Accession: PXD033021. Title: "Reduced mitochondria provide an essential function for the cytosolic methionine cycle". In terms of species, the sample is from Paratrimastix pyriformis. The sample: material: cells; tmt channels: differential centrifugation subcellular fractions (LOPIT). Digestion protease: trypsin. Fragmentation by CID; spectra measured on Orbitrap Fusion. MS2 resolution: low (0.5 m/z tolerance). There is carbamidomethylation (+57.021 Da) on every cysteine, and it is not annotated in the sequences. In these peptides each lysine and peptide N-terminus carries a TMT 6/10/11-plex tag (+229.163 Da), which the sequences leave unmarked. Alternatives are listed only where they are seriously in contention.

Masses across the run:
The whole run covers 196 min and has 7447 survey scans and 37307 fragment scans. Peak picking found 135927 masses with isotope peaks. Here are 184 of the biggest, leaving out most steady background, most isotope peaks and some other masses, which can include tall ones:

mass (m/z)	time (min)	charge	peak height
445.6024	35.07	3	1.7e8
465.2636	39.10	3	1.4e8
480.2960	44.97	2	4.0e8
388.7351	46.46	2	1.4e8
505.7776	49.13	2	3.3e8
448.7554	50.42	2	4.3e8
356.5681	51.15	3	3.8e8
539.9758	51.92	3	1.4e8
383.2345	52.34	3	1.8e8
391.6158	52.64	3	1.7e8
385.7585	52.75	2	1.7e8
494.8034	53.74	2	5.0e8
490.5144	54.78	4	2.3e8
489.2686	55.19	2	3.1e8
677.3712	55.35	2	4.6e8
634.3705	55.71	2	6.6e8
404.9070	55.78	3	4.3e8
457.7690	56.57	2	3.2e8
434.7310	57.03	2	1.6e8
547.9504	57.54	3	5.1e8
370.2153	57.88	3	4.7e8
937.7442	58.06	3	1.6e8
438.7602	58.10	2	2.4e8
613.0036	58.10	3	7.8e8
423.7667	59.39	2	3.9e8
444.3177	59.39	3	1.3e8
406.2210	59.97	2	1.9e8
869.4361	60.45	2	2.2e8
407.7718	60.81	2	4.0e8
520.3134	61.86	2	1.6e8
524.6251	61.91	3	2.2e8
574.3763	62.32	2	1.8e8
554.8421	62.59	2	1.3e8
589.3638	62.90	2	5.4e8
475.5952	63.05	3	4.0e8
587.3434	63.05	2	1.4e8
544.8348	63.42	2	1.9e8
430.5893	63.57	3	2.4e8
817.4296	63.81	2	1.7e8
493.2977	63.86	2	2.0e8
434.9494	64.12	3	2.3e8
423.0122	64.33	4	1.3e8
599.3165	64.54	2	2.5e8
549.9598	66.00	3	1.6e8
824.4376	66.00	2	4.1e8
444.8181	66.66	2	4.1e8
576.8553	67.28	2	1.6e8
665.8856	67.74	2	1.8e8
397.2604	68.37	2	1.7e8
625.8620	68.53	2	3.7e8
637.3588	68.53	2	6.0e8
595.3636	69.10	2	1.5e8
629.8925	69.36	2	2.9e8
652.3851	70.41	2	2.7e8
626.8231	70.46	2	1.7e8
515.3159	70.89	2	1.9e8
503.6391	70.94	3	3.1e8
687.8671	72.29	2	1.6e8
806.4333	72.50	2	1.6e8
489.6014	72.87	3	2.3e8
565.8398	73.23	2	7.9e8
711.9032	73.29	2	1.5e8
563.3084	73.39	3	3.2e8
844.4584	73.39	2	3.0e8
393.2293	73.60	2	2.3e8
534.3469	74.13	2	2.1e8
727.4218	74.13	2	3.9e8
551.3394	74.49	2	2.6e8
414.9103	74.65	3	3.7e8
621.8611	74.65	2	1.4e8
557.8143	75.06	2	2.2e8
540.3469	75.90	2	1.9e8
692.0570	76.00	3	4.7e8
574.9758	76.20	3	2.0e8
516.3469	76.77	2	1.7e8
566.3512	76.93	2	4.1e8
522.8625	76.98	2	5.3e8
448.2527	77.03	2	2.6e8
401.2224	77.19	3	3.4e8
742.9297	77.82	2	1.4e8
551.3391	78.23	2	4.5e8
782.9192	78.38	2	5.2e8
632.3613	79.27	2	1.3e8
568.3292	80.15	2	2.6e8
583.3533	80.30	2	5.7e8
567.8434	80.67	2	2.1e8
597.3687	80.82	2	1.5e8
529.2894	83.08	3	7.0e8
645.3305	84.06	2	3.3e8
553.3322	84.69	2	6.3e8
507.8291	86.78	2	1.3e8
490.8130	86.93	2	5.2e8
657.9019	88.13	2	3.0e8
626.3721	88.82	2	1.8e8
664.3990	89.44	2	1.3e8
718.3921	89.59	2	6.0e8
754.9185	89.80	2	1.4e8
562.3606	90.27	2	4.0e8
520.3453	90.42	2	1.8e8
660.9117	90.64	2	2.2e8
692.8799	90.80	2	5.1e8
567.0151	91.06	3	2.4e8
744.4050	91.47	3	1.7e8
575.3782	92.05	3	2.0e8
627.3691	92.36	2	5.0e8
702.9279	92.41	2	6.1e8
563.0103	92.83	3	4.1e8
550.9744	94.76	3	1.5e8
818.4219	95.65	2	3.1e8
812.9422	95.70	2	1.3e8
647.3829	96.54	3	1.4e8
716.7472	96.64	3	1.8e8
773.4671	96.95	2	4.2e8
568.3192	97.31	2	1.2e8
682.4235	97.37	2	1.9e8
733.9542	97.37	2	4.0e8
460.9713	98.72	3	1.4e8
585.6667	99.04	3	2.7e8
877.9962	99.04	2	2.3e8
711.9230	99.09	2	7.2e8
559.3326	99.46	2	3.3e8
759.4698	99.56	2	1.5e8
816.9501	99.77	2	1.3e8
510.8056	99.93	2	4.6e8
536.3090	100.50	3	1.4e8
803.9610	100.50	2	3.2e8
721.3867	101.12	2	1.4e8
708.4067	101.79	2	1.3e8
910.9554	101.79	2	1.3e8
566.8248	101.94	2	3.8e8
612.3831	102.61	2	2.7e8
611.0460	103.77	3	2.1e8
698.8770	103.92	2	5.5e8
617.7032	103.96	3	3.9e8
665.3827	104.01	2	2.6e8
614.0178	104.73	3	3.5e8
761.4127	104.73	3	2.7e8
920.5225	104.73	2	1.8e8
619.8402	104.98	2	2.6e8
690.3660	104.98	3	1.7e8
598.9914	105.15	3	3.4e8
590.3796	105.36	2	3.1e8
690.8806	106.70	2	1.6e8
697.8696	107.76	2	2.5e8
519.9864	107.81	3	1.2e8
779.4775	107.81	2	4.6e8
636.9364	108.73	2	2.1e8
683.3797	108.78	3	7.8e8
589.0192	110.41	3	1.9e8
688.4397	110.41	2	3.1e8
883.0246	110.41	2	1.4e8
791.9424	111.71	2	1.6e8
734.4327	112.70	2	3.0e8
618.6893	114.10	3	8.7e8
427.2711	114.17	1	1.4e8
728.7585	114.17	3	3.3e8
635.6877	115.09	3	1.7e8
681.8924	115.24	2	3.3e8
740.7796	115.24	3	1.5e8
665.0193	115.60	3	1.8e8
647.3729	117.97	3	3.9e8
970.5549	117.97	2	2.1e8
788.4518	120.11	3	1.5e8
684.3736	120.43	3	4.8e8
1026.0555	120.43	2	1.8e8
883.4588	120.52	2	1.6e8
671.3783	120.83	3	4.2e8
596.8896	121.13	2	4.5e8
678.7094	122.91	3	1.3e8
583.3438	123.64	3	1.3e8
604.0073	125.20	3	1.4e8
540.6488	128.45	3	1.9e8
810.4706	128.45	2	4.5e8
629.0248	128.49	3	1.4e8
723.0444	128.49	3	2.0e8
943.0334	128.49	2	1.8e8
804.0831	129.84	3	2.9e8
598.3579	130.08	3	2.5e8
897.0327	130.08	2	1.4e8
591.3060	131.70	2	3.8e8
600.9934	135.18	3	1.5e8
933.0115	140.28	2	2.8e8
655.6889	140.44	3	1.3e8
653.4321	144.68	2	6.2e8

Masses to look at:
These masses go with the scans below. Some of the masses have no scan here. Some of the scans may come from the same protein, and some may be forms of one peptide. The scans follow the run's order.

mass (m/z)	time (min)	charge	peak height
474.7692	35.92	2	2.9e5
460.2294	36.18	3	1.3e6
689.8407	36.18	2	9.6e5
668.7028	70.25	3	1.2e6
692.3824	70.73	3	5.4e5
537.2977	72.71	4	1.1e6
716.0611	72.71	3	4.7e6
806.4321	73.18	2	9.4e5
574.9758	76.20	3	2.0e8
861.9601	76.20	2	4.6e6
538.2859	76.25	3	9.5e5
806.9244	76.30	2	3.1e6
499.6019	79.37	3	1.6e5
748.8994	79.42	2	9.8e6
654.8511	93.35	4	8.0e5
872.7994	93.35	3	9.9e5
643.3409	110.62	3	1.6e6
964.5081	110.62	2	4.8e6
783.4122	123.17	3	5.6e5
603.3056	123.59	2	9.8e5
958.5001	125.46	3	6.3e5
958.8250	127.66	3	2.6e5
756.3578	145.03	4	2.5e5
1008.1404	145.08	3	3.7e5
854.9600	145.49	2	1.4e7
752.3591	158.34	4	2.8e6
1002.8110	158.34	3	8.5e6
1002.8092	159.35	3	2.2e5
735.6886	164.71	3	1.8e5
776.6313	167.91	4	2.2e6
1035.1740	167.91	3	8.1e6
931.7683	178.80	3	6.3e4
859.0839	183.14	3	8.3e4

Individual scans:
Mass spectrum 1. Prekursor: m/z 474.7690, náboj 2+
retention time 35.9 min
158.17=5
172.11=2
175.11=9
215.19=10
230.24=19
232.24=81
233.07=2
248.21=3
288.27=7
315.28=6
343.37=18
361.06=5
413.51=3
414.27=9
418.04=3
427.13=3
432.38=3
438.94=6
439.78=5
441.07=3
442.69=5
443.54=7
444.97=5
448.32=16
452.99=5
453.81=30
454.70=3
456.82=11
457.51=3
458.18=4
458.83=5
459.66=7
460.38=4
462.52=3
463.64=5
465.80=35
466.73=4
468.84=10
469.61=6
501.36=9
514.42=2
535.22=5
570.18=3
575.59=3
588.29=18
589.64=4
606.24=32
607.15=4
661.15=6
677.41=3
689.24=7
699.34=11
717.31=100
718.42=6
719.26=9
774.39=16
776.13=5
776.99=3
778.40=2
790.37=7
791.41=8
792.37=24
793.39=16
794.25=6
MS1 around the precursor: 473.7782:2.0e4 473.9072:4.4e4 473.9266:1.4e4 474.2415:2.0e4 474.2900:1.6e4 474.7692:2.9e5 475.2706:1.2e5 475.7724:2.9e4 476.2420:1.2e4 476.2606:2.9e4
Assigned peaks: 158.17 [y1-17]; 175.11 [y1]; 215.19 [y2-17]; 232.24 [y2]; 315.28 [a1]; 343.37 [b1]; 414.27 [b2]; 448.32 [y4]; 465.80 [precursor-18^2]; 501.36 [b3]; 535.22 [y5]; 588.29 [b4 or y6-18]; 606.24 [y6]; 607.15 [y6 iso1]; 699.34 [b5-18]; 717.31 [b5]; 718.42 [b5 iso1]; 774.39 [b6]
First choice: IASSEGR
Reliability: 0.99
Close rivals: n/a

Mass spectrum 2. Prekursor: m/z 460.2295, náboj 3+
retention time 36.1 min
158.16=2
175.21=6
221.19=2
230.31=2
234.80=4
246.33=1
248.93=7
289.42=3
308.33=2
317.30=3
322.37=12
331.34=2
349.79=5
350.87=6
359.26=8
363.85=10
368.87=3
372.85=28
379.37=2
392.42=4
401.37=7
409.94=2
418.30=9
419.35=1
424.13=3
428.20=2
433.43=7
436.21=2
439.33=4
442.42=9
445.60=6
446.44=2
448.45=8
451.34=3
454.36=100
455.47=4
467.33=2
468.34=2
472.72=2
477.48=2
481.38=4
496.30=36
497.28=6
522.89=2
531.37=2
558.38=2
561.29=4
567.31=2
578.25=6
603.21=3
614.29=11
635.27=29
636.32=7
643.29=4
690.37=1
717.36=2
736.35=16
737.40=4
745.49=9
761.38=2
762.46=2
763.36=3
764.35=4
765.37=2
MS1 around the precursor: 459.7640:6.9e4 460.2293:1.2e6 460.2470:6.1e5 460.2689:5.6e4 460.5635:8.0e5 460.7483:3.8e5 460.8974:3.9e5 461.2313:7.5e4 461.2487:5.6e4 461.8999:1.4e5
Assigned peaks: 158.16 [y1-17]; 175.21 [y1]; 317.30 [y3]; 322.37 [b3^2]; 359.26 [b1]; 363.85 [b4-18^2]; 368.87 [y7^2]; 372.85 [b4^2]; 418.30 [y4]; 419.35 [y4 iso1]; 442.42 [y8^2]; 454.36 [precursor-18^3]; 468.34 [a2]; 481.38 [b6^2]; 496.30 [b2]; 497.28 [b2 iso1]; 578.25 [y5]; 635.27 [y6]; 636.32 [y6 iso1]; 643.29 [b3]; 736.35 [y7]; 737.40 [y7 iso1]
First choice: EHFTGCTAAR
Reliability: 0.99
Close rivals: n/a

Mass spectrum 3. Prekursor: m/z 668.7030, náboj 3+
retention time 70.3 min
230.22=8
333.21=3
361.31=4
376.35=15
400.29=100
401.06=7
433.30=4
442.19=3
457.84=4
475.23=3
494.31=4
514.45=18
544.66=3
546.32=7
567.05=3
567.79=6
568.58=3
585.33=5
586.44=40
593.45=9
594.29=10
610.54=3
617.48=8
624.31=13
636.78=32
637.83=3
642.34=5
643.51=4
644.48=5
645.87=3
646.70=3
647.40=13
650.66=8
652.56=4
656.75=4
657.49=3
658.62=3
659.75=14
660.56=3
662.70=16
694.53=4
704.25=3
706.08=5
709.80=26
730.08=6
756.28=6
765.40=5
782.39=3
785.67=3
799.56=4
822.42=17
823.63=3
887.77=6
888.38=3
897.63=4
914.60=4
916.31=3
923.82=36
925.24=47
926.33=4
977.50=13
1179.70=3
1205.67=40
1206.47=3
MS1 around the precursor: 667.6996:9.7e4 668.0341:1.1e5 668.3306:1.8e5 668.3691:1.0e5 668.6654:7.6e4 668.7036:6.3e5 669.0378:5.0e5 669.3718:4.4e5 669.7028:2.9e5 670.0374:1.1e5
Assigned peaks: 333.21 [a1]; 361.31 [b1]; 376.35 [y1]; 400.29 [y5^2]; 475.23 [b2]; 514.45 [y7^2]; 546.32 [b3]; 586.44 [y3]; 594.29 [b10-18^2]; 617.48 [b4]; 650.66 [y10^2]; 662.70 [precursor-18^3]; 694.53 [y11^2]; 709.80 [b12^2]; 730.08 [y12^2]; 765.40 [y13^2]; 799.56 [y5]; 822.42 [y14^2]; 897.63 [y6-17]; 914.60 [y6]; 977.50 [b8]; 1205.67 [b10]; 1206.47 [b10 iso1]
First choice: MNAASGSEIDGRPIK
Reliability: 0.99
Close rivals: n/a

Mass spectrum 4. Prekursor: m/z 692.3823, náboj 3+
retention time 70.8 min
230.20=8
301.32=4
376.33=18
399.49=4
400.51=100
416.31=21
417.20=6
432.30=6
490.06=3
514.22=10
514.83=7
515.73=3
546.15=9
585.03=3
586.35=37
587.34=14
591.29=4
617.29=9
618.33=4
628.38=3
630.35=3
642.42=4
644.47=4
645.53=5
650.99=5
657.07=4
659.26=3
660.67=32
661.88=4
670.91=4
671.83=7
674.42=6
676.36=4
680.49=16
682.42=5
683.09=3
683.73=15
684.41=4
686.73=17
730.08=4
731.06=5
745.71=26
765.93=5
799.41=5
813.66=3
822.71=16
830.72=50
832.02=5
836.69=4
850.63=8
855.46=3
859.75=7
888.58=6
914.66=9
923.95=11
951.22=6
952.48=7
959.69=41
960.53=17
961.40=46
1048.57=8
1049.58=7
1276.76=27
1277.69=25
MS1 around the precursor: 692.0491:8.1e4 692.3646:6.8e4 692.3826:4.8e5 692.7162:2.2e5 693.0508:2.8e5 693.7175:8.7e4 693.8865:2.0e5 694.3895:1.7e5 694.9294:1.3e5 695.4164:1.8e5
Against scan 3, this peptide measures about 71.04 Da heavier. Shared peaks include scan 3's y1, y3, y5^2, y6, y7^2, y10^2, y12^2 and y14^2. Shifted by that mass: that scan's b1 to 432.30 (b2 here), b2 to 546.15 (b3 here), b3 to 617.29 (b4 here), b8 to 1048.57 (b9 here), b10 to 1276.76 (b11 here).
Assigned peaks: 301.32 [b1]; 376.33 [y1]; 400.51 [y5^2]; 432.30 [b2]; 514.22 [y7^2]; 546.15 [b3]; 586.35 [y3]; 587.34 [y3 iso1]; 617.29 [b4]; 618.33 [b4 iso1]; 650.99 [y10^2]; 686.73 [precursor-18^3]; 730.08 [y12^2]; 745.71 [b13^2]; 822.71 [y14^2]; 850.63 [b15^2]; 914.66 [y6]; 1048.57 [b9]; 1276.76 [b11]; 1277.69 [b11 iso1]
First choice: AMNAASGSEIDGRPIK
Reliability: 0.99
Close rivals: n/a

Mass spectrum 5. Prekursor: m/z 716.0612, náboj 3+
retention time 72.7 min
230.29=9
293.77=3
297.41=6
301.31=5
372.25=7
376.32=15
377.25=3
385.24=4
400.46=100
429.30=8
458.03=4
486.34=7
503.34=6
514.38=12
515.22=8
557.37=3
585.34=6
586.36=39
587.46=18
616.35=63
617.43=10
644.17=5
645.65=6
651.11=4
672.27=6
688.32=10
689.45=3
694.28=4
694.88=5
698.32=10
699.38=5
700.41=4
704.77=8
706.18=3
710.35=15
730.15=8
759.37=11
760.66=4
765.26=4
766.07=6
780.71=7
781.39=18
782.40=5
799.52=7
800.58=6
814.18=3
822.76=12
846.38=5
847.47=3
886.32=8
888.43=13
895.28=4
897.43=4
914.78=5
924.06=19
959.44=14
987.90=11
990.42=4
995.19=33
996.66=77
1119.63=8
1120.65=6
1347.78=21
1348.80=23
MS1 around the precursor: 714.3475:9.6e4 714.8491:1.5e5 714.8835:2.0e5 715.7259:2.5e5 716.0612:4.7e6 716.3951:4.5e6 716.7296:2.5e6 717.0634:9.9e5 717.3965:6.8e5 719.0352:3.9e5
Against scan 4, the neutral mass is about 71.04 Da heavier. Recurring here: that scan's b1, y1, y3, y5^2, y7^2, y10^2, y12^2 and y14^2. Shifted by that mass, divided by the ion's charge: scan 4's b2 to 503.34 (b3 here), b4 to 688.32 (b5 here), b9 to 1119.63 (b10 here), b11 to 1347.78 (b12 here), b15^2 to 886.32 (b16^2 here).
Assigned peaks: 293.77 [y3^2]; 301.31 [b1]; 372.25 [b2]; 376.32 [y1]; 377.25 [y1 iso1]; 400.46 [y5^2]; 503.34 [b3]; 514.38 [y7^2]; 586.36 [y3]; 587.46 [y3 iso1]; 616.35 [y16^3]; 651.11 [y10^2]; 688.32 [b5]; 689.45 [b5 iso1]; 710.35 [precursor-18^3]; 730.15 [y12^2]; 759.37 [b6]; 799.52 [y5]; 822.76 [y14^2]; 846.38 [b7]; 847.47 [b7 iso1]; 886.32 [b16^2]; 888.43 [y15^2]; 990.42 [b9]; 1119.63 [b10]; 1120.65 [b10 iso1]; 1347.78 [b12]
First choice: AAMNAASGSEIDGRPIK
Reliability: 0.99
Close rivals: n/a

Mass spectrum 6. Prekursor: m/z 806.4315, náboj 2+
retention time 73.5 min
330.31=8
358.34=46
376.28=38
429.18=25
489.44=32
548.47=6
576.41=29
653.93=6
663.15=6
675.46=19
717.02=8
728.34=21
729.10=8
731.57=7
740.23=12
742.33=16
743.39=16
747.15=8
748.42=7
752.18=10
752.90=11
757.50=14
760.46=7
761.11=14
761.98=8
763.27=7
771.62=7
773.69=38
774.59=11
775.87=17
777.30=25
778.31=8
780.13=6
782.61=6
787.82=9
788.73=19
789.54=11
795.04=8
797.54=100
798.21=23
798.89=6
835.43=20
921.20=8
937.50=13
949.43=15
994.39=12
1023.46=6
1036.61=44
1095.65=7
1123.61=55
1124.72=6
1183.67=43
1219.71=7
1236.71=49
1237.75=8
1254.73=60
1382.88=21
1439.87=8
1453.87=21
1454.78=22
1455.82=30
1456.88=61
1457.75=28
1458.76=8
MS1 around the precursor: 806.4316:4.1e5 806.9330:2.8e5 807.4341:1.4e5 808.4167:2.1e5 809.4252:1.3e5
Assigned peaks: 330.31 [a1]; 358.34 [b1]; 376.28 [y1]; 489.44 [y2]; 548.47 [a3]; 576.41 [b3]; 675.46 [y4]; 760.46 [b5-17]; 797.54 [precursor-18^2]; 835.43 [y5]; 937.50 [b6]; 949.43 [y6]; 994.39 [b7]; 1036.61 [y7]; 1095.65 [a8]; 1123.61 [b8]; 1124.72 [b8 iso1]; 1183.67 [y8]; 1219.71 [b9-17]; 1236.71 [b9]; 1254.73 [y9]
First choice: QAFSNCGEIK
Reliability: 0.99
Close rivals: n/a

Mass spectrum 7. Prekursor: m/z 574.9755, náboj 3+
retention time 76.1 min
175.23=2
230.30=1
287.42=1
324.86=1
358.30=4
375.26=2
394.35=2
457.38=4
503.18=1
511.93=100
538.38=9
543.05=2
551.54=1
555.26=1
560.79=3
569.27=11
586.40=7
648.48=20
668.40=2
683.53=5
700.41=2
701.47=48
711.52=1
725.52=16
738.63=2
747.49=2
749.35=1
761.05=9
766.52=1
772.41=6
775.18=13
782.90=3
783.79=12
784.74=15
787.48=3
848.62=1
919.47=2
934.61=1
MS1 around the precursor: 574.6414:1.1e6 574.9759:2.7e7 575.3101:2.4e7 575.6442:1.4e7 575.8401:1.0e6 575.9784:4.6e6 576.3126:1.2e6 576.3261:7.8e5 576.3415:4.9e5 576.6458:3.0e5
Assigned peaks: 358.30 [b1]; 457.38 [b2]; 511.93 [y8^2]; 538.38 [b7^2]; 586.40 [b3]; 648.48 [y5]; 668.40 [b9^2]; 701.47 [b4]; 725.52 [b10^2]; 772.41 [b5]; 775.18 [b11^2]; 787.48 [y6-17]
First choice: QVEDAFRPYNVR
Reliability: 0.99
Close rivals: n/a

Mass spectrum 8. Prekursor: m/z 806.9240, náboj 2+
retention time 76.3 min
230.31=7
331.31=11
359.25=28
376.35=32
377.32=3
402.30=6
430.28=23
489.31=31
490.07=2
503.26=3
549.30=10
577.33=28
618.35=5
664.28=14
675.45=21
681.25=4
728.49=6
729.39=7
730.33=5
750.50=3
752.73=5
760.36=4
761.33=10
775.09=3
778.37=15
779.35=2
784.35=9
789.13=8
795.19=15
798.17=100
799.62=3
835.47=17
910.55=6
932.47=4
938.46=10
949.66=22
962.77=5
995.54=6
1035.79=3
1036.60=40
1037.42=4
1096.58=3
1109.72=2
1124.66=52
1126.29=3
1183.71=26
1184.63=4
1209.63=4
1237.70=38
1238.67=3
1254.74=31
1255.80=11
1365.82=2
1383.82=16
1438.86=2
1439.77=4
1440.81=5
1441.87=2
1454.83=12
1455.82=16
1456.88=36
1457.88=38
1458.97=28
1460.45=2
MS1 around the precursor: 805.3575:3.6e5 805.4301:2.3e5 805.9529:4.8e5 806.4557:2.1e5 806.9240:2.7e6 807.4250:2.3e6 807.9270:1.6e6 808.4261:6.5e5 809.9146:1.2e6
Against scan 6, this peptide measures about 0.98 Da heavier. The peaks in common include scan 6's y1, y2, y4, y5, y6, y7, y8 and y9.
Assigned peaks: 331.31 [a1]; 359.25 [b1]; 376.35 [y1]; 377.32 [y1 iso1]; 402.30 [a2]; 430.28 [b2]; 489.31 [y2]; 549.30 [a3]; 577.33 [b3]; 618.35 [y3]; 664.28 [b4]; 675.45 [y4]; 750.50 [a5]; 760.36 [b5-18]; 761.33 [b5-17]; 778.37 [b5]; 779.35 [b5 iso1]; 798.17 [precursor-18^2]; 835.47 [y5]; 910.55 [a6]; 932.47 [y6-17]; 938.46 [b6]; 949.66 [y6]; 995.54 [b7]; 1036.60 [y7]; 1037.42 [y7 iso1]; 1096.58 [a8]; 1124.66 [b8]; 1183.71 [y8]; 1184.63 [y8 iso1]; 1209.63 [a9]; 1237.70 [b9]; 1238.67 [b9 iso1]; 1254.74 [y9]; 1255.80 [y9 iso1]
First choice: Q[Deamidated]AFSNCGEIK
Reliability: 0.99
Close rivals: n/a

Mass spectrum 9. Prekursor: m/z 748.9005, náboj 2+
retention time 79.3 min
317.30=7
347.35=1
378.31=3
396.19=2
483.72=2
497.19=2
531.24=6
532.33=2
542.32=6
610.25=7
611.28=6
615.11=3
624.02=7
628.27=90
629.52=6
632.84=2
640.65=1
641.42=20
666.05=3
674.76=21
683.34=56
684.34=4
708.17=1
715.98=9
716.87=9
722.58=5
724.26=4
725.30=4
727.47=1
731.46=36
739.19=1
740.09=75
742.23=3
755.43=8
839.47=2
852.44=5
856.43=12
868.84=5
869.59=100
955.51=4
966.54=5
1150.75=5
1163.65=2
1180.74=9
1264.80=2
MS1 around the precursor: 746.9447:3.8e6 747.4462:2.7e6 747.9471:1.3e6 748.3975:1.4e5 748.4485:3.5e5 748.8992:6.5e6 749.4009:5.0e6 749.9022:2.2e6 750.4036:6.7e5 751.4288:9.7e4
Assigned peaks: 317.30 [b1]; 531.24 [y5]; 532.33 [y5 iso1]; 542.32 [b3]; 610.25 [y6-18]; 628.27 [y6]; 641.42 [b4]; 727.47 [a5]; 740.09 [precursor-18^2]; 755.43 [b5]; 852.44 [b6-17]; 856.43 [y8]; 869.59 [b6]; 955.51 [y9]; 966.54 [b7]; 1150.75 [b9]; 1180.74 [y11]; 1264.80 [b10]
First choice: SPQVNNPPSNTL
Reliability: 0.99
Close rivals: n/a

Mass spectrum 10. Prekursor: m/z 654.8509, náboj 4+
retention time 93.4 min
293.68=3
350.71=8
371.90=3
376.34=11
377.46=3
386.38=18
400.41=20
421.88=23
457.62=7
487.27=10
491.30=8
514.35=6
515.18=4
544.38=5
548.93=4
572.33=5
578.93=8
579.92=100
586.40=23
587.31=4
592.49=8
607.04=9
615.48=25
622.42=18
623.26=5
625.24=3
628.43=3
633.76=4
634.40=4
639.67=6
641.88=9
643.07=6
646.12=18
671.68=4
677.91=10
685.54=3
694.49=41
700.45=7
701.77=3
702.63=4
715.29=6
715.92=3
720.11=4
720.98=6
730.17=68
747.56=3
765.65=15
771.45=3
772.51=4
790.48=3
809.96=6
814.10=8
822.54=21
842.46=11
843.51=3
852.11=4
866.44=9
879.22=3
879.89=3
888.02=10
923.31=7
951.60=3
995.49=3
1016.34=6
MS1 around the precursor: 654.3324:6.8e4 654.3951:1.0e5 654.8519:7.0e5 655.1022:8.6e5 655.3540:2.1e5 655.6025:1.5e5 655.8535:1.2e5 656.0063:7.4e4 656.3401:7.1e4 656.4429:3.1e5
Against scan 5, the neutral mass is about 470.21 Da heavier. Recurring here: that scan's y1, y3, y5^2, y12^2, y14^2 and y15^2. Shifted by that mass: scan 5's b1 to 771.45 (b6 here), b2 to 842.46 (b7 here).
Assigned peaks: 350.71 [b5^2]; 376.34 [y1]; 377.46 [y1 iso1]; 386.38 [b6^2]; 400.41 [y5^2]; 421.88 [b7^2]; 487.27 [y12^3 or b8^2]; 572.33 [b4]; 578.93 [y8^2]; 579.92 [b10^2]; 586.40 [y3]; 587.31 [y3 iso1]; 592.49 [y15^3]; 615.48 [b11^2]; 622.42 [y9^2]; 694.49 [y11^2]; 700.45 [b5]; 730.17 [y12^2]; 765.65 [y13^2]; 771.45 [b6]; 822.54 [y14^2]; 842.46 [b7]; 843.51 [b7 iso1]; 888.02 [y15^2]
First choice: AEAAQAAMNAASGSEIDGRPIK
Reliability: 0.99
Close rivals: n/a

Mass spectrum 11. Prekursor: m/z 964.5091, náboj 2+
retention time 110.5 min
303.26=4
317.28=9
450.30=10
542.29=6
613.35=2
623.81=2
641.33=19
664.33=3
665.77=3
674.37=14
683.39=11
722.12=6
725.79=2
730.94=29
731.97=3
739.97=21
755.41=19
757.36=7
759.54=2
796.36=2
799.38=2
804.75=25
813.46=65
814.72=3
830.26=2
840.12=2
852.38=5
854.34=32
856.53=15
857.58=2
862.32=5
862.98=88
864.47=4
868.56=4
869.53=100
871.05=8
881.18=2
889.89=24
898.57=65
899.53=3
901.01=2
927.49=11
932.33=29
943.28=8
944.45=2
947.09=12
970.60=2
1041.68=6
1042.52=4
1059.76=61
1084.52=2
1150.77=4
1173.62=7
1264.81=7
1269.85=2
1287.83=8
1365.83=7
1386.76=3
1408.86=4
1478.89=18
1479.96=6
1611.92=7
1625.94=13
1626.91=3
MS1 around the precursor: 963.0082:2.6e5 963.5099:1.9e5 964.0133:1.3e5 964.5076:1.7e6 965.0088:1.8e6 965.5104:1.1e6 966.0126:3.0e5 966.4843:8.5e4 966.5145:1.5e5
Against scan 9, this peptide measures about 431.22 Da heavier. The peaks in common include scan 9's b1, b3, b4, b5, b6, b9 and b10. Moved by the same mass: that scan's y6 to 1059.76 (y10 here), y8 to 1287.83 (y12 here), y9 to 1386.76 (y13 here), y11 to 1611.92 (y15 here).
Assigned peaks: 303.26 [y3]; 317.28 [b1]; 450.30 [y4]; 542.29 [b3]; 641.33 [b4]; 664.33 [y6]; 755.41 [b5]; 852.38 [b6-17]; 869.53 [b6]; 1041.68 [y10-18]; 1059.76 [y10]; 1150.77 [b9]; 1173.62 [y11]; 1264.81 [b10]; 1287.83 [y12]; 1365.83 [b11]; 1386.76 [y13]; 1478.89 [b12]; 1479.96 [b12 iso1]; 1611.92 [y15]; 1625.94 [b13]; 1626.91 [b13 iso1]
First choice: SPQVNNPPSNTLFVAN
Reliability: 0.99
Close rivals: n/a

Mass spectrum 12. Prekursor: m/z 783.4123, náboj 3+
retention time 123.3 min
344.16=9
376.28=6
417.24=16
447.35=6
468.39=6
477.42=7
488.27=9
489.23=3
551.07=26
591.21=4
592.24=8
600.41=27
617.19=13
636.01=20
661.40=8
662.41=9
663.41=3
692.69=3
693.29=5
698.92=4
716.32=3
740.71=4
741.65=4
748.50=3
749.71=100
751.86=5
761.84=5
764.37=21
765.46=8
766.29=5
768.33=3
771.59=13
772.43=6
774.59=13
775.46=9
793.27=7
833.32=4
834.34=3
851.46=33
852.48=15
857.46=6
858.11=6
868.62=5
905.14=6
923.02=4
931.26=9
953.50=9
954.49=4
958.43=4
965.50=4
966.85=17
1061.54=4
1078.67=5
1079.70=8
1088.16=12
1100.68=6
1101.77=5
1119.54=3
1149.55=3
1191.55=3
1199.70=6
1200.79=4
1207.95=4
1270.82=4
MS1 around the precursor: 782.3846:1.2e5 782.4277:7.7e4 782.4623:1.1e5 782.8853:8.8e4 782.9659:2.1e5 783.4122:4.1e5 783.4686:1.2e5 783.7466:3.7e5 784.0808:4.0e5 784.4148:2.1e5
Assigned peaks: 344.16 [b1]; 417.24 [y3]; 488.27 [y4]; 489.23 [y4 iso1]; 551.07 [b8^2]; 600.41 [b9^2]; 617.19 [y5]; 636.01 [b10^2]; 749.71 [b12^2]; 764.37 [y6]; 765.46 [y6 iso1]; 851.46 [y7]; 852.48 [y7 iso1]; 857.46 [b14-18^2]; 931.26 [b15^2]; 953.50 [b7]; 966.85 [b16^2]; 1061.54 [y9-17]; 1100.68 [b8]; 1101.77 [b8 iso1]; 1149.55 [y10]; 1199.70 [b9]; 1200.79 [b9 iso1]; 1270.82 [b10]
First choice: NPPSNTLFVANLSFEANQR
Reliability: 0.99
Close rivals: n/a

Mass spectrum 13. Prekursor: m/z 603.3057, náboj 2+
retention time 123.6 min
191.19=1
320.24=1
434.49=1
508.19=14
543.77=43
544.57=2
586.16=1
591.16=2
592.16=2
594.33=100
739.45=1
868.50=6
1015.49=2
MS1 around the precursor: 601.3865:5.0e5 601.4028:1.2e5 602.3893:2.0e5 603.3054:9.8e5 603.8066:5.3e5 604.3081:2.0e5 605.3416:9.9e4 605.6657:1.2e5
Assigned peaks: 191.19 [y2]; 320.24 [y3-18]; 594.33 [precursor-18^2]; 739.45 [b5]; 868.50 [b6]; 1015.49 [b7]
First choice: GFAYAEFAT
Reliability: 0.95
Close rivals: n/a

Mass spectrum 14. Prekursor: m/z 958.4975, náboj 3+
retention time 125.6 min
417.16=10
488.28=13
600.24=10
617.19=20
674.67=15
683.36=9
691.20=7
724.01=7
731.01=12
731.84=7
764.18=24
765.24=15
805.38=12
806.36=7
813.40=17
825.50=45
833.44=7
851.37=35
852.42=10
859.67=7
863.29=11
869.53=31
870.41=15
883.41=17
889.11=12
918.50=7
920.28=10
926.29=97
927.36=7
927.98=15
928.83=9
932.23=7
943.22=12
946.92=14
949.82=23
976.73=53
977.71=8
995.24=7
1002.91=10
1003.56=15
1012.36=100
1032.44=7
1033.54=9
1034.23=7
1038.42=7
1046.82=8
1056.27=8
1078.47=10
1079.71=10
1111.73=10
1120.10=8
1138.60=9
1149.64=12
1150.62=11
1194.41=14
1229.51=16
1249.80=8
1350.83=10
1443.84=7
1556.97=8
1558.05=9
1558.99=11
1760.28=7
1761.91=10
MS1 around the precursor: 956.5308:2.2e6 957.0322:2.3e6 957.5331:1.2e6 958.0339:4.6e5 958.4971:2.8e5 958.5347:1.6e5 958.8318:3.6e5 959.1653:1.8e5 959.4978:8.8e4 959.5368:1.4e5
Compared with scan 12, this peptide measures about 525.26 Da heavier. The peaks in common include that scan's y3, y4, y5, y6, y7 and y10. Shifted by that mass, divided by the ion's charge: that scan's b1 to 869.53 (b6 here), b8^2 to 813.40 (b13^2 here), b9^2 to 863.29 (b14^2 here), b12^2 to 1012.36 (b17^2 here), b16^2 to 1229.51 (b21^2 here).
Assigned peaks: 417.16 [y3]; 488.28 [y4]; 600.24 [y5-17]; 617.19 [y5]; 683.36 [b11^2]; 731.01 [b12-18^2]; 764.18 [y6]; 765.24 [y6 iso1]; 805.38 [y14^2]; 813.40 [b13^2]; 833.44 [y7-18]; 851.37 [y7]; 852.42 [y7 iso1]; 863.29 [b14^2]; 869.53 [b6]; 870.41 [b6 iso1]; 1002.91 [y18^2 or b17-18^2]; 1012.36 [b17^2]; 1078.47 [y9]; 1120.10 [b19-18^2]; 1149.64 [y10]; 1229.51 [b21^2]
First choice: SPQVNNPPSNTLFVANLSFEANQR
Reliability: 0.90
Close rivals: n/a

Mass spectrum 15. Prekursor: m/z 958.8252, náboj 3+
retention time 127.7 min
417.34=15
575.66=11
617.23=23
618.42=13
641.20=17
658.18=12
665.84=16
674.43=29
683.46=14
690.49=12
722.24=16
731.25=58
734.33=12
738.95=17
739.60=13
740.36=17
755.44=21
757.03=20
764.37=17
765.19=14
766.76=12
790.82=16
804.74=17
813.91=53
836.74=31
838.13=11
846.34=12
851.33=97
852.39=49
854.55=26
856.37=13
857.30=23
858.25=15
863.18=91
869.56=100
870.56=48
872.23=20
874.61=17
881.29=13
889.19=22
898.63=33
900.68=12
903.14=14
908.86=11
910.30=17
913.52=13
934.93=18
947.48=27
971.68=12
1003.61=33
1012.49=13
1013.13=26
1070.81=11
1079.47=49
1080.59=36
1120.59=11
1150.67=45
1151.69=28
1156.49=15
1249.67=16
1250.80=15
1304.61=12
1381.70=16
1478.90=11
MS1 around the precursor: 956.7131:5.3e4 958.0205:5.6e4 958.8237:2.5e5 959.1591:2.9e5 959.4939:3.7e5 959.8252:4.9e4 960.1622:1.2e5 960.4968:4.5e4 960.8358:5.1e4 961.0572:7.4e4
Relative to scan 14, the neutral mass is about 0.98 Da heavier. Recurring here: scan 14's b6, b17^2, y3, y5, y6 and y7.
Assigned peaks: 417.34 [y3]; 617.23 [y5]; 731.25 [b12-18^2]; 740.36 [b12^2]; 755.44 [b5 or y13^2]; 764.37 [y6]; 813.91 [b13^2]; 851.33 [y7]; 852.39 [y7 iso1]; 863.18 [y15^2 or b14^2]; 869.56 [b6]; 870.56 [b6 iso1]; 898.63 [b15^2]; 1003.61 [y18^2]; 1012.49 [b17^2]; 1079.47 [y9]; 1080.59 [y9 iso1]; 1120.59 [b19-18^2]; 1150.67 [y10 or b9]; 1249.67 [y11]; 1250.80 [y11 iso1]; 1478.90 [b12]
First choice: SPQVNNPPSNTLFVAN[Deamidated]LSFEANQR
Reliability: 0.90
Close rivals: n/a

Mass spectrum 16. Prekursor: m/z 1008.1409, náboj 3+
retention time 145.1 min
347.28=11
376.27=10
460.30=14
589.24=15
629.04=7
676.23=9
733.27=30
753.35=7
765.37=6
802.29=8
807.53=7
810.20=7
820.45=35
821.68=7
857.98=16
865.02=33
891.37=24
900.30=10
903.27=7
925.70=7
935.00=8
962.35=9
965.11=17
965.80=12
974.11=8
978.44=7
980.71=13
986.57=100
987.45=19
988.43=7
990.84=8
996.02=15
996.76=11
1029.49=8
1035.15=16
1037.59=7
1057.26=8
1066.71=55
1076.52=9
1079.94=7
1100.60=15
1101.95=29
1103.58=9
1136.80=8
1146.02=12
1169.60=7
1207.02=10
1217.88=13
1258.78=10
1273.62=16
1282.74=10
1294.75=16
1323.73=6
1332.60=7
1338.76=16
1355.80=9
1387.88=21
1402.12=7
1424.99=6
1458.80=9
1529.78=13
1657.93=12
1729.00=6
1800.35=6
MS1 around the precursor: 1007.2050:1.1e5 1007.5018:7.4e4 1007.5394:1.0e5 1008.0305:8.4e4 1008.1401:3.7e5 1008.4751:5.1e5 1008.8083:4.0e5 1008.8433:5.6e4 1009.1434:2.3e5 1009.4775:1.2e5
Assigned peaks: 347.28 [y3]; 460.30 [y4]; 589.24 [y5]; 676.23 [y6]; 733.27 [y7]; 753.35 [b5]; 765.37 [b13^2]; 802.29 [y8-18]; 820.45 [y8]; 865.02 [b15^2]; 891.37 [y9]; 900.30 [b16^2]; 962.35 [y10 or y20^2]; 965.11 [b17-18^2]; 974.11 [b17^2]; 1029.49 [b7]; 1066.71 [b19^2]; 1076.52 [y11]; 1100.60 [b8]; 1101.95 [b20^2]; 1136.80 [b21-18^2]; 1146.02 [b21^2]; 1169.60 [b9-18]; 1217.88 [b23^2]; 1258.78 [b10]; 1294.75 [y13]; 1338.76 [b25^2]; 1424.99 [b27^2]; 1458.80 [b12]; 1529.78 [b13]; 1657.93 [b14]; 1729.00 [b15]
First choice: GFGYVEFASAEAAQAAM[Oxidation]NAASGSEIDGR
Reliability: 0.99
Close rivals: n/a

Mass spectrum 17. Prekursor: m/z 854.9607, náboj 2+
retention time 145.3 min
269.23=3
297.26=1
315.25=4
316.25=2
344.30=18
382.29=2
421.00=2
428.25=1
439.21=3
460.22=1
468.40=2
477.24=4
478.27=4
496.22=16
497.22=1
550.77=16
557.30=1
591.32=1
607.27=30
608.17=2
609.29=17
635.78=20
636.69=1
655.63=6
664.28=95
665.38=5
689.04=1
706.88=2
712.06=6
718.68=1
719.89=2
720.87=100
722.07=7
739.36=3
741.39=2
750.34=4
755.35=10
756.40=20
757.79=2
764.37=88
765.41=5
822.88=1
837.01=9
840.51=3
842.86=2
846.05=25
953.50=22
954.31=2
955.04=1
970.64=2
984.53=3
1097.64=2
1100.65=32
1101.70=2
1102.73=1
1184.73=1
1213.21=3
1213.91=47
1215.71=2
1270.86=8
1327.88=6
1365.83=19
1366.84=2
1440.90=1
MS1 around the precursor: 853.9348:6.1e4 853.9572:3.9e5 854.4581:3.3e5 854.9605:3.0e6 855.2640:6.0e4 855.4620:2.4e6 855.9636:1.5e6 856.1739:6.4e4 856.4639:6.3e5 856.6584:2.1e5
Assigned peaks: 269.23 [y2]; 344.30 [b1]; 382.29 [y3]; 439.21 [y4]; 496.22 [y5]; 497.22 [y5 iso1]; 607.27 [b4-18]; 608.17 [b4-18 iso1]; 609.29 [y6]; 739.36 [b5]; 756.40 [y7]; 840.51 [b6]; 846.05 [precursor-18^2]; 953.50 [b7]; 954.31 [b7 iso1]; 1100.65 [b8]; 1101.70 [b8 iso1]; 1213.91 [b9]; 1270.86 [b10]; 1327.88 [b11]; 1365.83 [y13]; 1366.84 [y13 iso1]; 1440.90 [b12]
First choice: NPPSNTLFIGGLSY
Reliability: 0.99
Close rivals: n/a

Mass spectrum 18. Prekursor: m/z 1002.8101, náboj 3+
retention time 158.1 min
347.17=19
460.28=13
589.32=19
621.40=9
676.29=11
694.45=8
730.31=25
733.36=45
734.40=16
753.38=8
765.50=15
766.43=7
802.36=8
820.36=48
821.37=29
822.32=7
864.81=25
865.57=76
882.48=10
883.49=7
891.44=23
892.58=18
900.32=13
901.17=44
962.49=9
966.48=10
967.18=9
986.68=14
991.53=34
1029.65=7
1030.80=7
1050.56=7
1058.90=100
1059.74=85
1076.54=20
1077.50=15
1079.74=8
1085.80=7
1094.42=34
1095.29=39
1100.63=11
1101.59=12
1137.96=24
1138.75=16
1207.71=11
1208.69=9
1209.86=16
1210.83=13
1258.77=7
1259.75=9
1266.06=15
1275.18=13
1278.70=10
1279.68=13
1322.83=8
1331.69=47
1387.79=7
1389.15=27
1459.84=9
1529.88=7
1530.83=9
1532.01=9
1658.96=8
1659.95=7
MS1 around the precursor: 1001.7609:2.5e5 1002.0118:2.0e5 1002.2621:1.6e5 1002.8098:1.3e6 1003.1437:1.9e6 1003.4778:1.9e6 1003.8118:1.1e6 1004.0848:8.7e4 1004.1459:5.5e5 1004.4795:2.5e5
Against scan 16, the neutral mass is about 15.99 Da lighter. Recurring here: scan 16's y3, y4, y5, y6, y7, y8, y9 and y11. Moved by the same mass, divided by the ion's charge: that scan's b19^2 to 1058.90, b20^2 to 1094.42, b21^2 to 1137.96, b23^2 to 1209.86.
Assigned peaks: 347.17 [y3]; 460.28 [y4]; 589.32 [y5]; 676.29 [y6]; 694.45 [b11^2]; 733.36 [y7]; 734.40 [y7 iso1]; 753.38 [b5]; 765.50 [b13^2]; 802.36 [y8-18]; 820.36 [y8]; 821.37 [y8 iso1]; 864.81 [b15^2]; 882.48 [b6]; 883.49 [b6 iso1]; 891.44 [y9]; 900.32 [b16^2]; 962.49 [y10]; 1029.65 [b7]; 1058.90 [b19^2]; 1076.54 [y11]; 1077.50 [y11 iso1]; 1094.42 [b20^2]; 1100.63 [b8]; 1137.96 [b21^2]; 1209.86 [b23^2]; 1278.70 [y13 or y26-17^2]; 1387.79 [b11]; 1529.88 [b13]
First choice: GFGYVEFASAEAAQAAMNAASGSEIDGR
Reliability: 0.99
Close rivals: n/a

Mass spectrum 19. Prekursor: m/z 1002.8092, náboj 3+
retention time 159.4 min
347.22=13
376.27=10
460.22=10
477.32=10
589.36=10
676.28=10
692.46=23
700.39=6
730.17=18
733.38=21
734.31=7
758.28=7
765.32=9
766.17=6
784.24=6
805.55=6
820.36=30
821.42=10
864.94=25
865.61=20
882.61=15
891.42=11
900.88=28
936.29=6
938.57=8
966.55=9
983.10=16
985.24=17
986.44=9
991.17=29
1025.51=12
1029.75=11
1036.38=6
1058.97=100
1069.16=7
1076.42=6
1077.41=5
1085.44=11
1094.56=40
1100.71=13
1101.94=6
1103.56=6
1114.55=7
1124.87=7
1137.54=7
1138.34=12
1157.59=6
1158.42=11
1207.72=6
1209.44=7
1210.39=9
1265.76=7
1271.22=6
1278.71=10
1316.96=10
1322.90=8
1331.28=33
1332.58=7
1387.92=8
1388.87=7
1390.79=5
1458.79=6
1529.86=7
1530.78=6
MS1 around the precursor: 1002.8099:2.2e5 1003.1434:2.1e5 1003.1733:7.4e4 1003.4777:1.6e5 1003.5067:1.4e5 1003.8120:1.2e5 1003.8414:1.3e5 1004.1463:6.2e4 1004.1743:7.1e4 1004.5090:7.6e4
The same precursor as scan 18. The peaks in common include that scan's y3, y4, y5, y6, y7, y8, y9 and y11.
Assigned peaks: 347.22 [y3]; 460.22 [y4]; 589.36 [y5]; 676.28 [y6]; 733.38 [y7]; 734.31 [y7 iso1]; 820.36 [y8]; 821.42 [y8 iso1]; 864.94 [b15^2]; 882.61 [b6]; 891.42 [y9]; 900.88 [b16^2]; 1029.75 [b7]; 1058.97 [b19^2]; 1076.42 [y11]; 1100.71 [b8]; 1137.54 [b21^2]; 1207.72 [y12]; 1278.71 [y13]; 1332.58 [y14-17]; 1387.92 [b11 or b26^2]; 1458.79 [b12]; 1529.86 [b13]
First choice: GFGYVEFASAEAAQAAMNAASGSEIDGR
Reliability: 0.99
Close rivals: n/a

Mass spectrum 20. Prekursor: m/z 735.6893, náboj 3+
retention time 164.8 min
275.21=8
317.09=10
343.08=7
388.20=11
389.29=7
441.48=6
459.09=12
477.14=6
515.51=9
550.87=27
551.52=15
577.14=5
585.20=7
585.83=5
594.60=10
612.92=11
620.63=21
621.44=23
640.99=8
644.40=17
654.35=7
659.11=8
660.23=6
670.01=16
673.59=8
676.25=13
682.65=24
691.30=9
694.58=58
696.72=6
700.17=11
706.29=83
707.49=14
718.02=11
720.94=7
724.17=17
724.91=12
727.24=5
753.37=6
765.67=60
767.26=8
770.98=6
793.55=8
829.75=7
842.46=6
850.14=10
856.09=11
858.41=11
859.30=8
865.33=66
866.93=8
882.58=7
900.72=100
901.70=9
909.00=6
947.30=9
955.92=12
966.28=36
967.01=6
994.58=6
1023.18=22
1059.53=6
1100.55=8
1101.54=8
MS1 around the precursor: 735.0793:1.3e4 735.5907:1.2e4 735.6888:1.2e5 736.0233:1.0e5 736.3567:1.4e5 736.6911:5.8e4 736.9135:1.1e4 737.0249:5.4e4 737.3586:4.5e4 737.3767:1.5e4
Against scan 19, the neutral mass is about 801.36 Da lighter. Shared peaks include that scan's b6, b8, b15^2 and b16^2. Moved by the same mass: that scan's y11 to 275.21 (y3 here), y13 to 477.14 (y5 here).
Assigned peaks: 275.21 [y3]; 388.20 [y4-18]; 477.14 [y5]; 654.35 [b4]; 676.25 [y7]; 694.58 [b11^2]; 720.94 [b12-18^2]; 753.37 [b5]; 765.67 [b13^2]; 856.09 [b15-18^2]; 865.33 [b15^2]; 882.58 [b6]; 900.72 [b16^2]; 947.30 [y10]; 966.28 [b17^2]; 1023.18 [b18^2]; 1100.55 [b8]
First choice: GFGYVEFASAEAAQAAMNAA
Reliability: 0.90
Close rivals: n/a

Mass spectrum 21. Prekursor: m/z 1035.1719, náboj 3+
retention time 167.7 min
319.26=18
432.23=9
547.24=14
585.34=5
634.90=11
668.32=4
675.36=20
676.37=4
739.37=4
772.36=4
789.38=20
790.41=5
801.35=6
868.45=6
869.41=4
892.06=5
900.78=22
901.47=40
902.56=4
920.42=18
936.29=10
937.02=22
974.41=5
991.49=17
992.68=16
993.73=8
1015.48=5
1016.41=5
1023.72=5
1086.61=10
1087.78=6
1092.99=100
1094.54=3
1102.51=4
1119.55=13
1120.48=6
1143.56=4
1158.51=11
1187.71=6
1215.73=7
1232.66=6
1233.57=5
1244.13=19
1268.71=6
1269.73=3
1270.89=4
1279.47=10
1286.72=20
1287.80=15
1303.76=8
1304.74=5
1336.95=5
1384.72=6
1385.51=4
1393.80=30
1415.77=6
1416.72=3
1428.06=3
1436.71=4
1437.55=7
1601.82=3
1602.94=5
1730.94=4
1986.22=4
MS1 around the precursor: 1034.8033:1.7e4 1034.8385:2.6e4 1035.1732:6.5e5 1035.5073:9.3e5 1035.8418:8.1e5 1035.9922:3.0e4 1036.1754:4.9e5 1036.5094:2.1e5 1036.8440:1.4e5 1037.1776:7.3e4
Against scan 13, this peptide measures about 1897.90 Da heavier. Shared peaks include that scan's b5, b6 and b7.
Assigned peaks: 319.26 [y3]; 432.23 [y4]; 547.24 [y5]; 668.32 [b4]; 675.36 [y7]; 676.37 [y7 iso1]; 739.37 [b5]; 772.36 [y8-17]; 789.38 [y8]; 790.41 [y8 iso1]; 868.45 [b6]; 892.06 [b15-18^2]; 900.78 [b15^2 or y18-18^2]; 920.42 [y9]; 936.29 [b16^2]; 974.41 [y10-17]; 991.49 [y10]; 1015.48 [b7]; 1086.61 [b8]; 1087.78 [b8 iso1]; 1092.99 [b19^2]; 1102.51 [y11-17]; 1119.55 [y11]; 1120.48 [y11 iso1]; 1158.51 [b20^2]; 1187.71 [b9]; 1232.66 [y12]; 1233.57 [y12 iso1]; 1268.71 [b10-18]; 1269.73 [b10-18 iso1]; 1279.47 [b23^2]; 1286.72 [b10]; 1287.80 [b10 iso1]; 1303.76 [y13]; 1304.74 [y13 iso1]; 1336.95 [b24^2]; 1415.77 [b11]; 1416.72 [b11 iso1]; 1436.71 [b26^2]; 1601.82 [b13]
First choice: GFAYAEFATVEDAQAALQAMNGADISGR
Reliability: 0.99
Close rivals: n/a

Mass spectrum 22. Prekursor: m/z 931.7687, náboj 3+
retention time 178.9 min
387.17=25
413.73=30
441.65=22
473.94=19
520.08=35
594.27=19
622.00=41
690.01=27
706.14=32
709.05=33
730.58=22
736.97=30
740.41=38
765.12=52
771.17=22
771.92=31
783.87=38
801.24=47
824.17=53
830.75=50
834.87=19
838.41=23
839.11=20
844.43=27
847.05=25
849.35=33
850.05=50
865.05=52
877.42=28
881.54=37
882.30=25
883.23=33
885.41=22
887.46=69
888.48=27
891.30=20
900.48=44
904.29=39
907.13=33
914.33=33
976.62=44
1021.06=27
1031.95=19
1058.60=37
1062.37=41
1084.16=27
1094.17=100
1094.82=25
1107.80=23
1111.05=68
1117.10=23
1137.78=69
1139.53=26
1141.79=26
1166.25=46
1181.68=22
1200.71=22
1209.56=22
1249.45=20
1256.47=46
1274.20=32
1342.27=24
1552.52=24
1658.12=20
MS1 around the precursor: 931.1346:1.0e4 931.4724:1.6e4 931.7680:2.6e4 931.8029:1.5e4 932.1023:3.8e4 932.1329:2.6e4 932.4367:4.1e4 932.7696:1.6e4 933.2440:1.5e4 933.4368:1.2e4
Compared with scan 19, this peptide measures about 213.12 Da lighter. Recurring here: that scan's b15^2, b16^2, b19^2 and b21^2. Moved by the same mass: scan 19's y7 to 520.08 (y5 here).
Assigned peaks: 520.08 [y5]; 594.27 [b9^2]; 865.05 [b15^2]; 900.48 [b16^2]; 1058.60 [b19^2]; 1094.17 [b20^2]; 1137.78 [b21^2]; 1166.25 [b22^2]; 1200.71 [b23-18^2]; 1209.56 [b23^2]; 1274.20 [b24^2]
First choice: GFGYVEFASAEAAQAAMNAASGSEID
Reliability: 0.60
Close rivals: n/a

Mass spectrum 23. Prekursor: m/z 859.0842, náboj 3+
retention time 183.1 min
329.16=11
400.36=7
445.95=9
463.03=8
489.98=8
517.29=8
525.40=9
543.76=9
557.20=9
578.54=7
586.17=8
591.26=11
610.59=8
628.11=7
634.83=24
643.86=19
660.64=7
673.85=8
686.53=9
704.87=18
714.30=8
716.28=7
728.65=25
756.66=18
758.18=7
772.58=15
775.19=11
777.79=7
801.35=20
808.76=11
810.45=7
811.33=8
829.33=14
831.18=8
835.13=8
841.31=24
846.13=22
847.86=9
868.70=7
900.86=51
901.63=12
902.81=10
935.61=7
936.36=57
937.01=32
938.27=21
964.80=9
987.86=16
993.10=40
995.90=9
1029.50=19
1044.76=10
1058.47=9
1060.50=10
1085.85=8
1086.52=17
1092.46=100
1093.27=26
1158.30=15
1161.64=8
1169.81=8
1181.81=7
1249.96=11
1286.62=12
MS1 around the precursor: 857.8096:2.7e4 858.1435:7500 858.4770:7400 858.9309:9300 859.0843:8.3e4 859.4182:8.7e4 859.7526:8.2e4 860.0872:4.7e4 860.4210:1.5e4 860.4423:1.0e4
Against scan 21, this peptide measures about 528.26 Da lighter. The peaks in common include that scan's b8, b10, b16^2 and b20^2. Shifted by that mass: that scan's y10 to 463.03 (y5 here), y11 to 591.26 (y6 here), y13 to 775.19 (y8 here).
Assigned peaks: 463.03 [y5]; 591.26 [y6]; 758.18 [y8-17]; 775.19 [y8]; 801.35 [b13^2]; 829.33 [y9-17]; 846.13 [y9]; 900.86 [b15^2]; 936.36 [b16^2]; 993.10 [b17^2]; 1058.47 [a8]; 1086.52 [b8]; 1092.46 [b19^2]; 1158.30 [b20^2]; 1286.62 [b10]
First choice: GFAYAEFATVEDAQAALQAMNGA
Reliability: 0.90
Close rivals: n/a

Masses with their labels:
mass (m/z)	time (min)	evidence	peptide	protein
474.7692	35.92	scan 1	IASSEGR	Nucleolin S homeolog (A0ABQ8UBH7)
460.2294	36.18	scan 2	EHFTGCTAAR	Nucleolin S homeolog (A0ABQ8UBH7)
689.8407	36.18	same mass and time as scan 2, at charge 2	EHFTGCTAAR	Nucleolin S homeolog (A0ABQ8UBH7)
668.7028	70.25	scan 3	MNAASGSEIDGRPIK	Nucleolin S homeolog (A0ABQ8UBH7)
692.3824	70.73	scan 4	AMNAASGSEIDGRPIK	Nucleolin S homeolog (A0ABQ8UBH7)
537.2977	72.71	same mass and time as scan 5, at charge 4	AAMNAASGSEIDGRPIK	Nucleolin S homeolog (A0ABQ8UBH7)
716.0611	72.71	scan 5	AAMNAASGSEIDGRPIK	Nucleolin S homeolog (A0ABQ8UBH7)
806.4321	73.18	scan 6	QAFSNCGEIK	Nucleolin S homeolog (A0ABQ8UBH7)
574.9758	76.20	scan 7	QVEDAFRPYNVR	Nucleolin S homeolog (A0ABQ8UBH7)
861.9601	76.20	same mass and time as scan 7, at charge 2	QVEDAFRPYNVR	Nucleolin S homeolog (A0ABQ8UBH7)
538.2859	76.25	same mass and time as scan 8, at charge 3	Q[Deamidated]AFSNCGEIK	Nucleolin S homeolog (A0ABQ8UBH7)
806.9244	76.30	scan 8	Q[Deamidated]AFSNCGEIK	Nucleolin S homeolog (A0ABQ8UBH7)
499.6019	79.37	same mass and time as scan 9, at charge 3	SPQVNNPPSNTL	Nucleolin S homeolog (A0ABQ8UBH7)
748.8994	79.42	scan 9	SPQVNNPPSNTL	Nucleolin S homeolog (A0ABQ8UBH7)
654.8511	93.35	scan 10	AEAAQAAMNAASGSEIDGRPIK	Nucleolin S homeolog (A0ABQ8UBH7)
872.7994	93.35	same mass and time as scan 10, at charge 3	AEAAQAAMNAASGSEIDGRPIK	Nucleolin S homeolog (A0ABQ8UBH7)
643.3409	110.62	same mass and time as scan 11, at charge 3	SPQVNNPPSNTLFVAN	Nucleolin S homeolog (A0ABQ8UBH7)
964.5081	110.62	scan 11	SPQVNNPPSNTLFVAN	Nucleolin S homeolog (A0ABQ8UBH7)
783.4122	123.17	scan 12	NPPSNTLFVANLSFEANQR	Nucleolin S homeolog (A0ABQ8UBH7)
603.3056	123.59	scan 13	GFAYAEFAT	Nucleolin S homeolog (A0ABQ8UBH7)
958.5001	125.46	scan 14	SPQVNNPPSNTLFVANLSFEANQR	Nucleolin S homeolog (A0ABQ8UBH7)
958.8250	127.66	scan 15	SPQVNNPPSNTLFVAN[Deamidated]LSFEANQR	Nucleolin S homeolog (A0ABQ8UBH7)
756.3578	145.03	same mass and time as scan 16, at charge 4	GFGYVEFASAEAAQAAM[Oxidation]NAASGSEIDGR	Nucleolin S homeolog (A0ABQ8UBH7)
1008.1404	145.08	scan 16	GFGYVEFASAEAAQAAM[Oxidation]NAASGSEIDGR	Nucleolin S homeolog (A0ABQ8UBH7)
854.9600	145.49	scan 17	NPPSNTLFIGGLSY	Nucleolin S homeolog (A0ABQ8UBH7)
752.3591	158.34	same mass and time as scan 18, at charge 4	GFGYVEFASAEAAQAAMNAASGSEIDGR	Nucleolin S homeolog (A0ABQ8UBH7)
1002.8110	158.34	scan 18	GFGYVEFASAEAAQAAMNAASGSEIDGR	Nucleolin S homeolog (A0ABQ8UBH7)
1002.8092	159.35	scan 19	GFGYVEFASAEAAQAAMNAASGSEIDGR	Nucleolin S homeolog (A0ABQ8UBH7)
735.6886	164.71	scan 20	GFGYVEFASAEAAQAAMNAA	Nucleolin S homeolog (A0ABQ8UBH7)
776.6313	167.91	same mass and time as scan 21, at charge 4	GFAYAEFATVEDAQAALQAMNGADISGR	Nucleolin S homeolog (A0ABQ8UBH7)
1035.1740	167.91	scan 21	GFAYAEFATVEDAQAALQAMNGADISGR	Nucleolin S homeolog (A0ABQ8UBH7)
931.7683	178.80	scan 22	GFGYVEFASAEAAQAAMNAASGSEID (uncertain)	Nucleolin S homeolog (A0ABQ8UBH7), if the peptide is right
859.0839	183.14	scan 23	GFAYAEFATVEDAQAALQAMNGA	Nucleolin S homeolog (A0ABQ8UBH7)

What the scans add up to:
- Scans 1, 2, 3, 4, 5, 6, 7, 8, 9, 10, 11, 12, 13, 14, 15, 16, 17, 18, 19, 20, 21 and 23: 18 peptides of Nucleolin S homeolog (PAPYR_8034, A0ABQ8UBH7). These scans cover residues 190-206, 209-239, 253-288, 303-330, 354-367 and 376-385 of its 562 residues. Scan 22 may belong here too.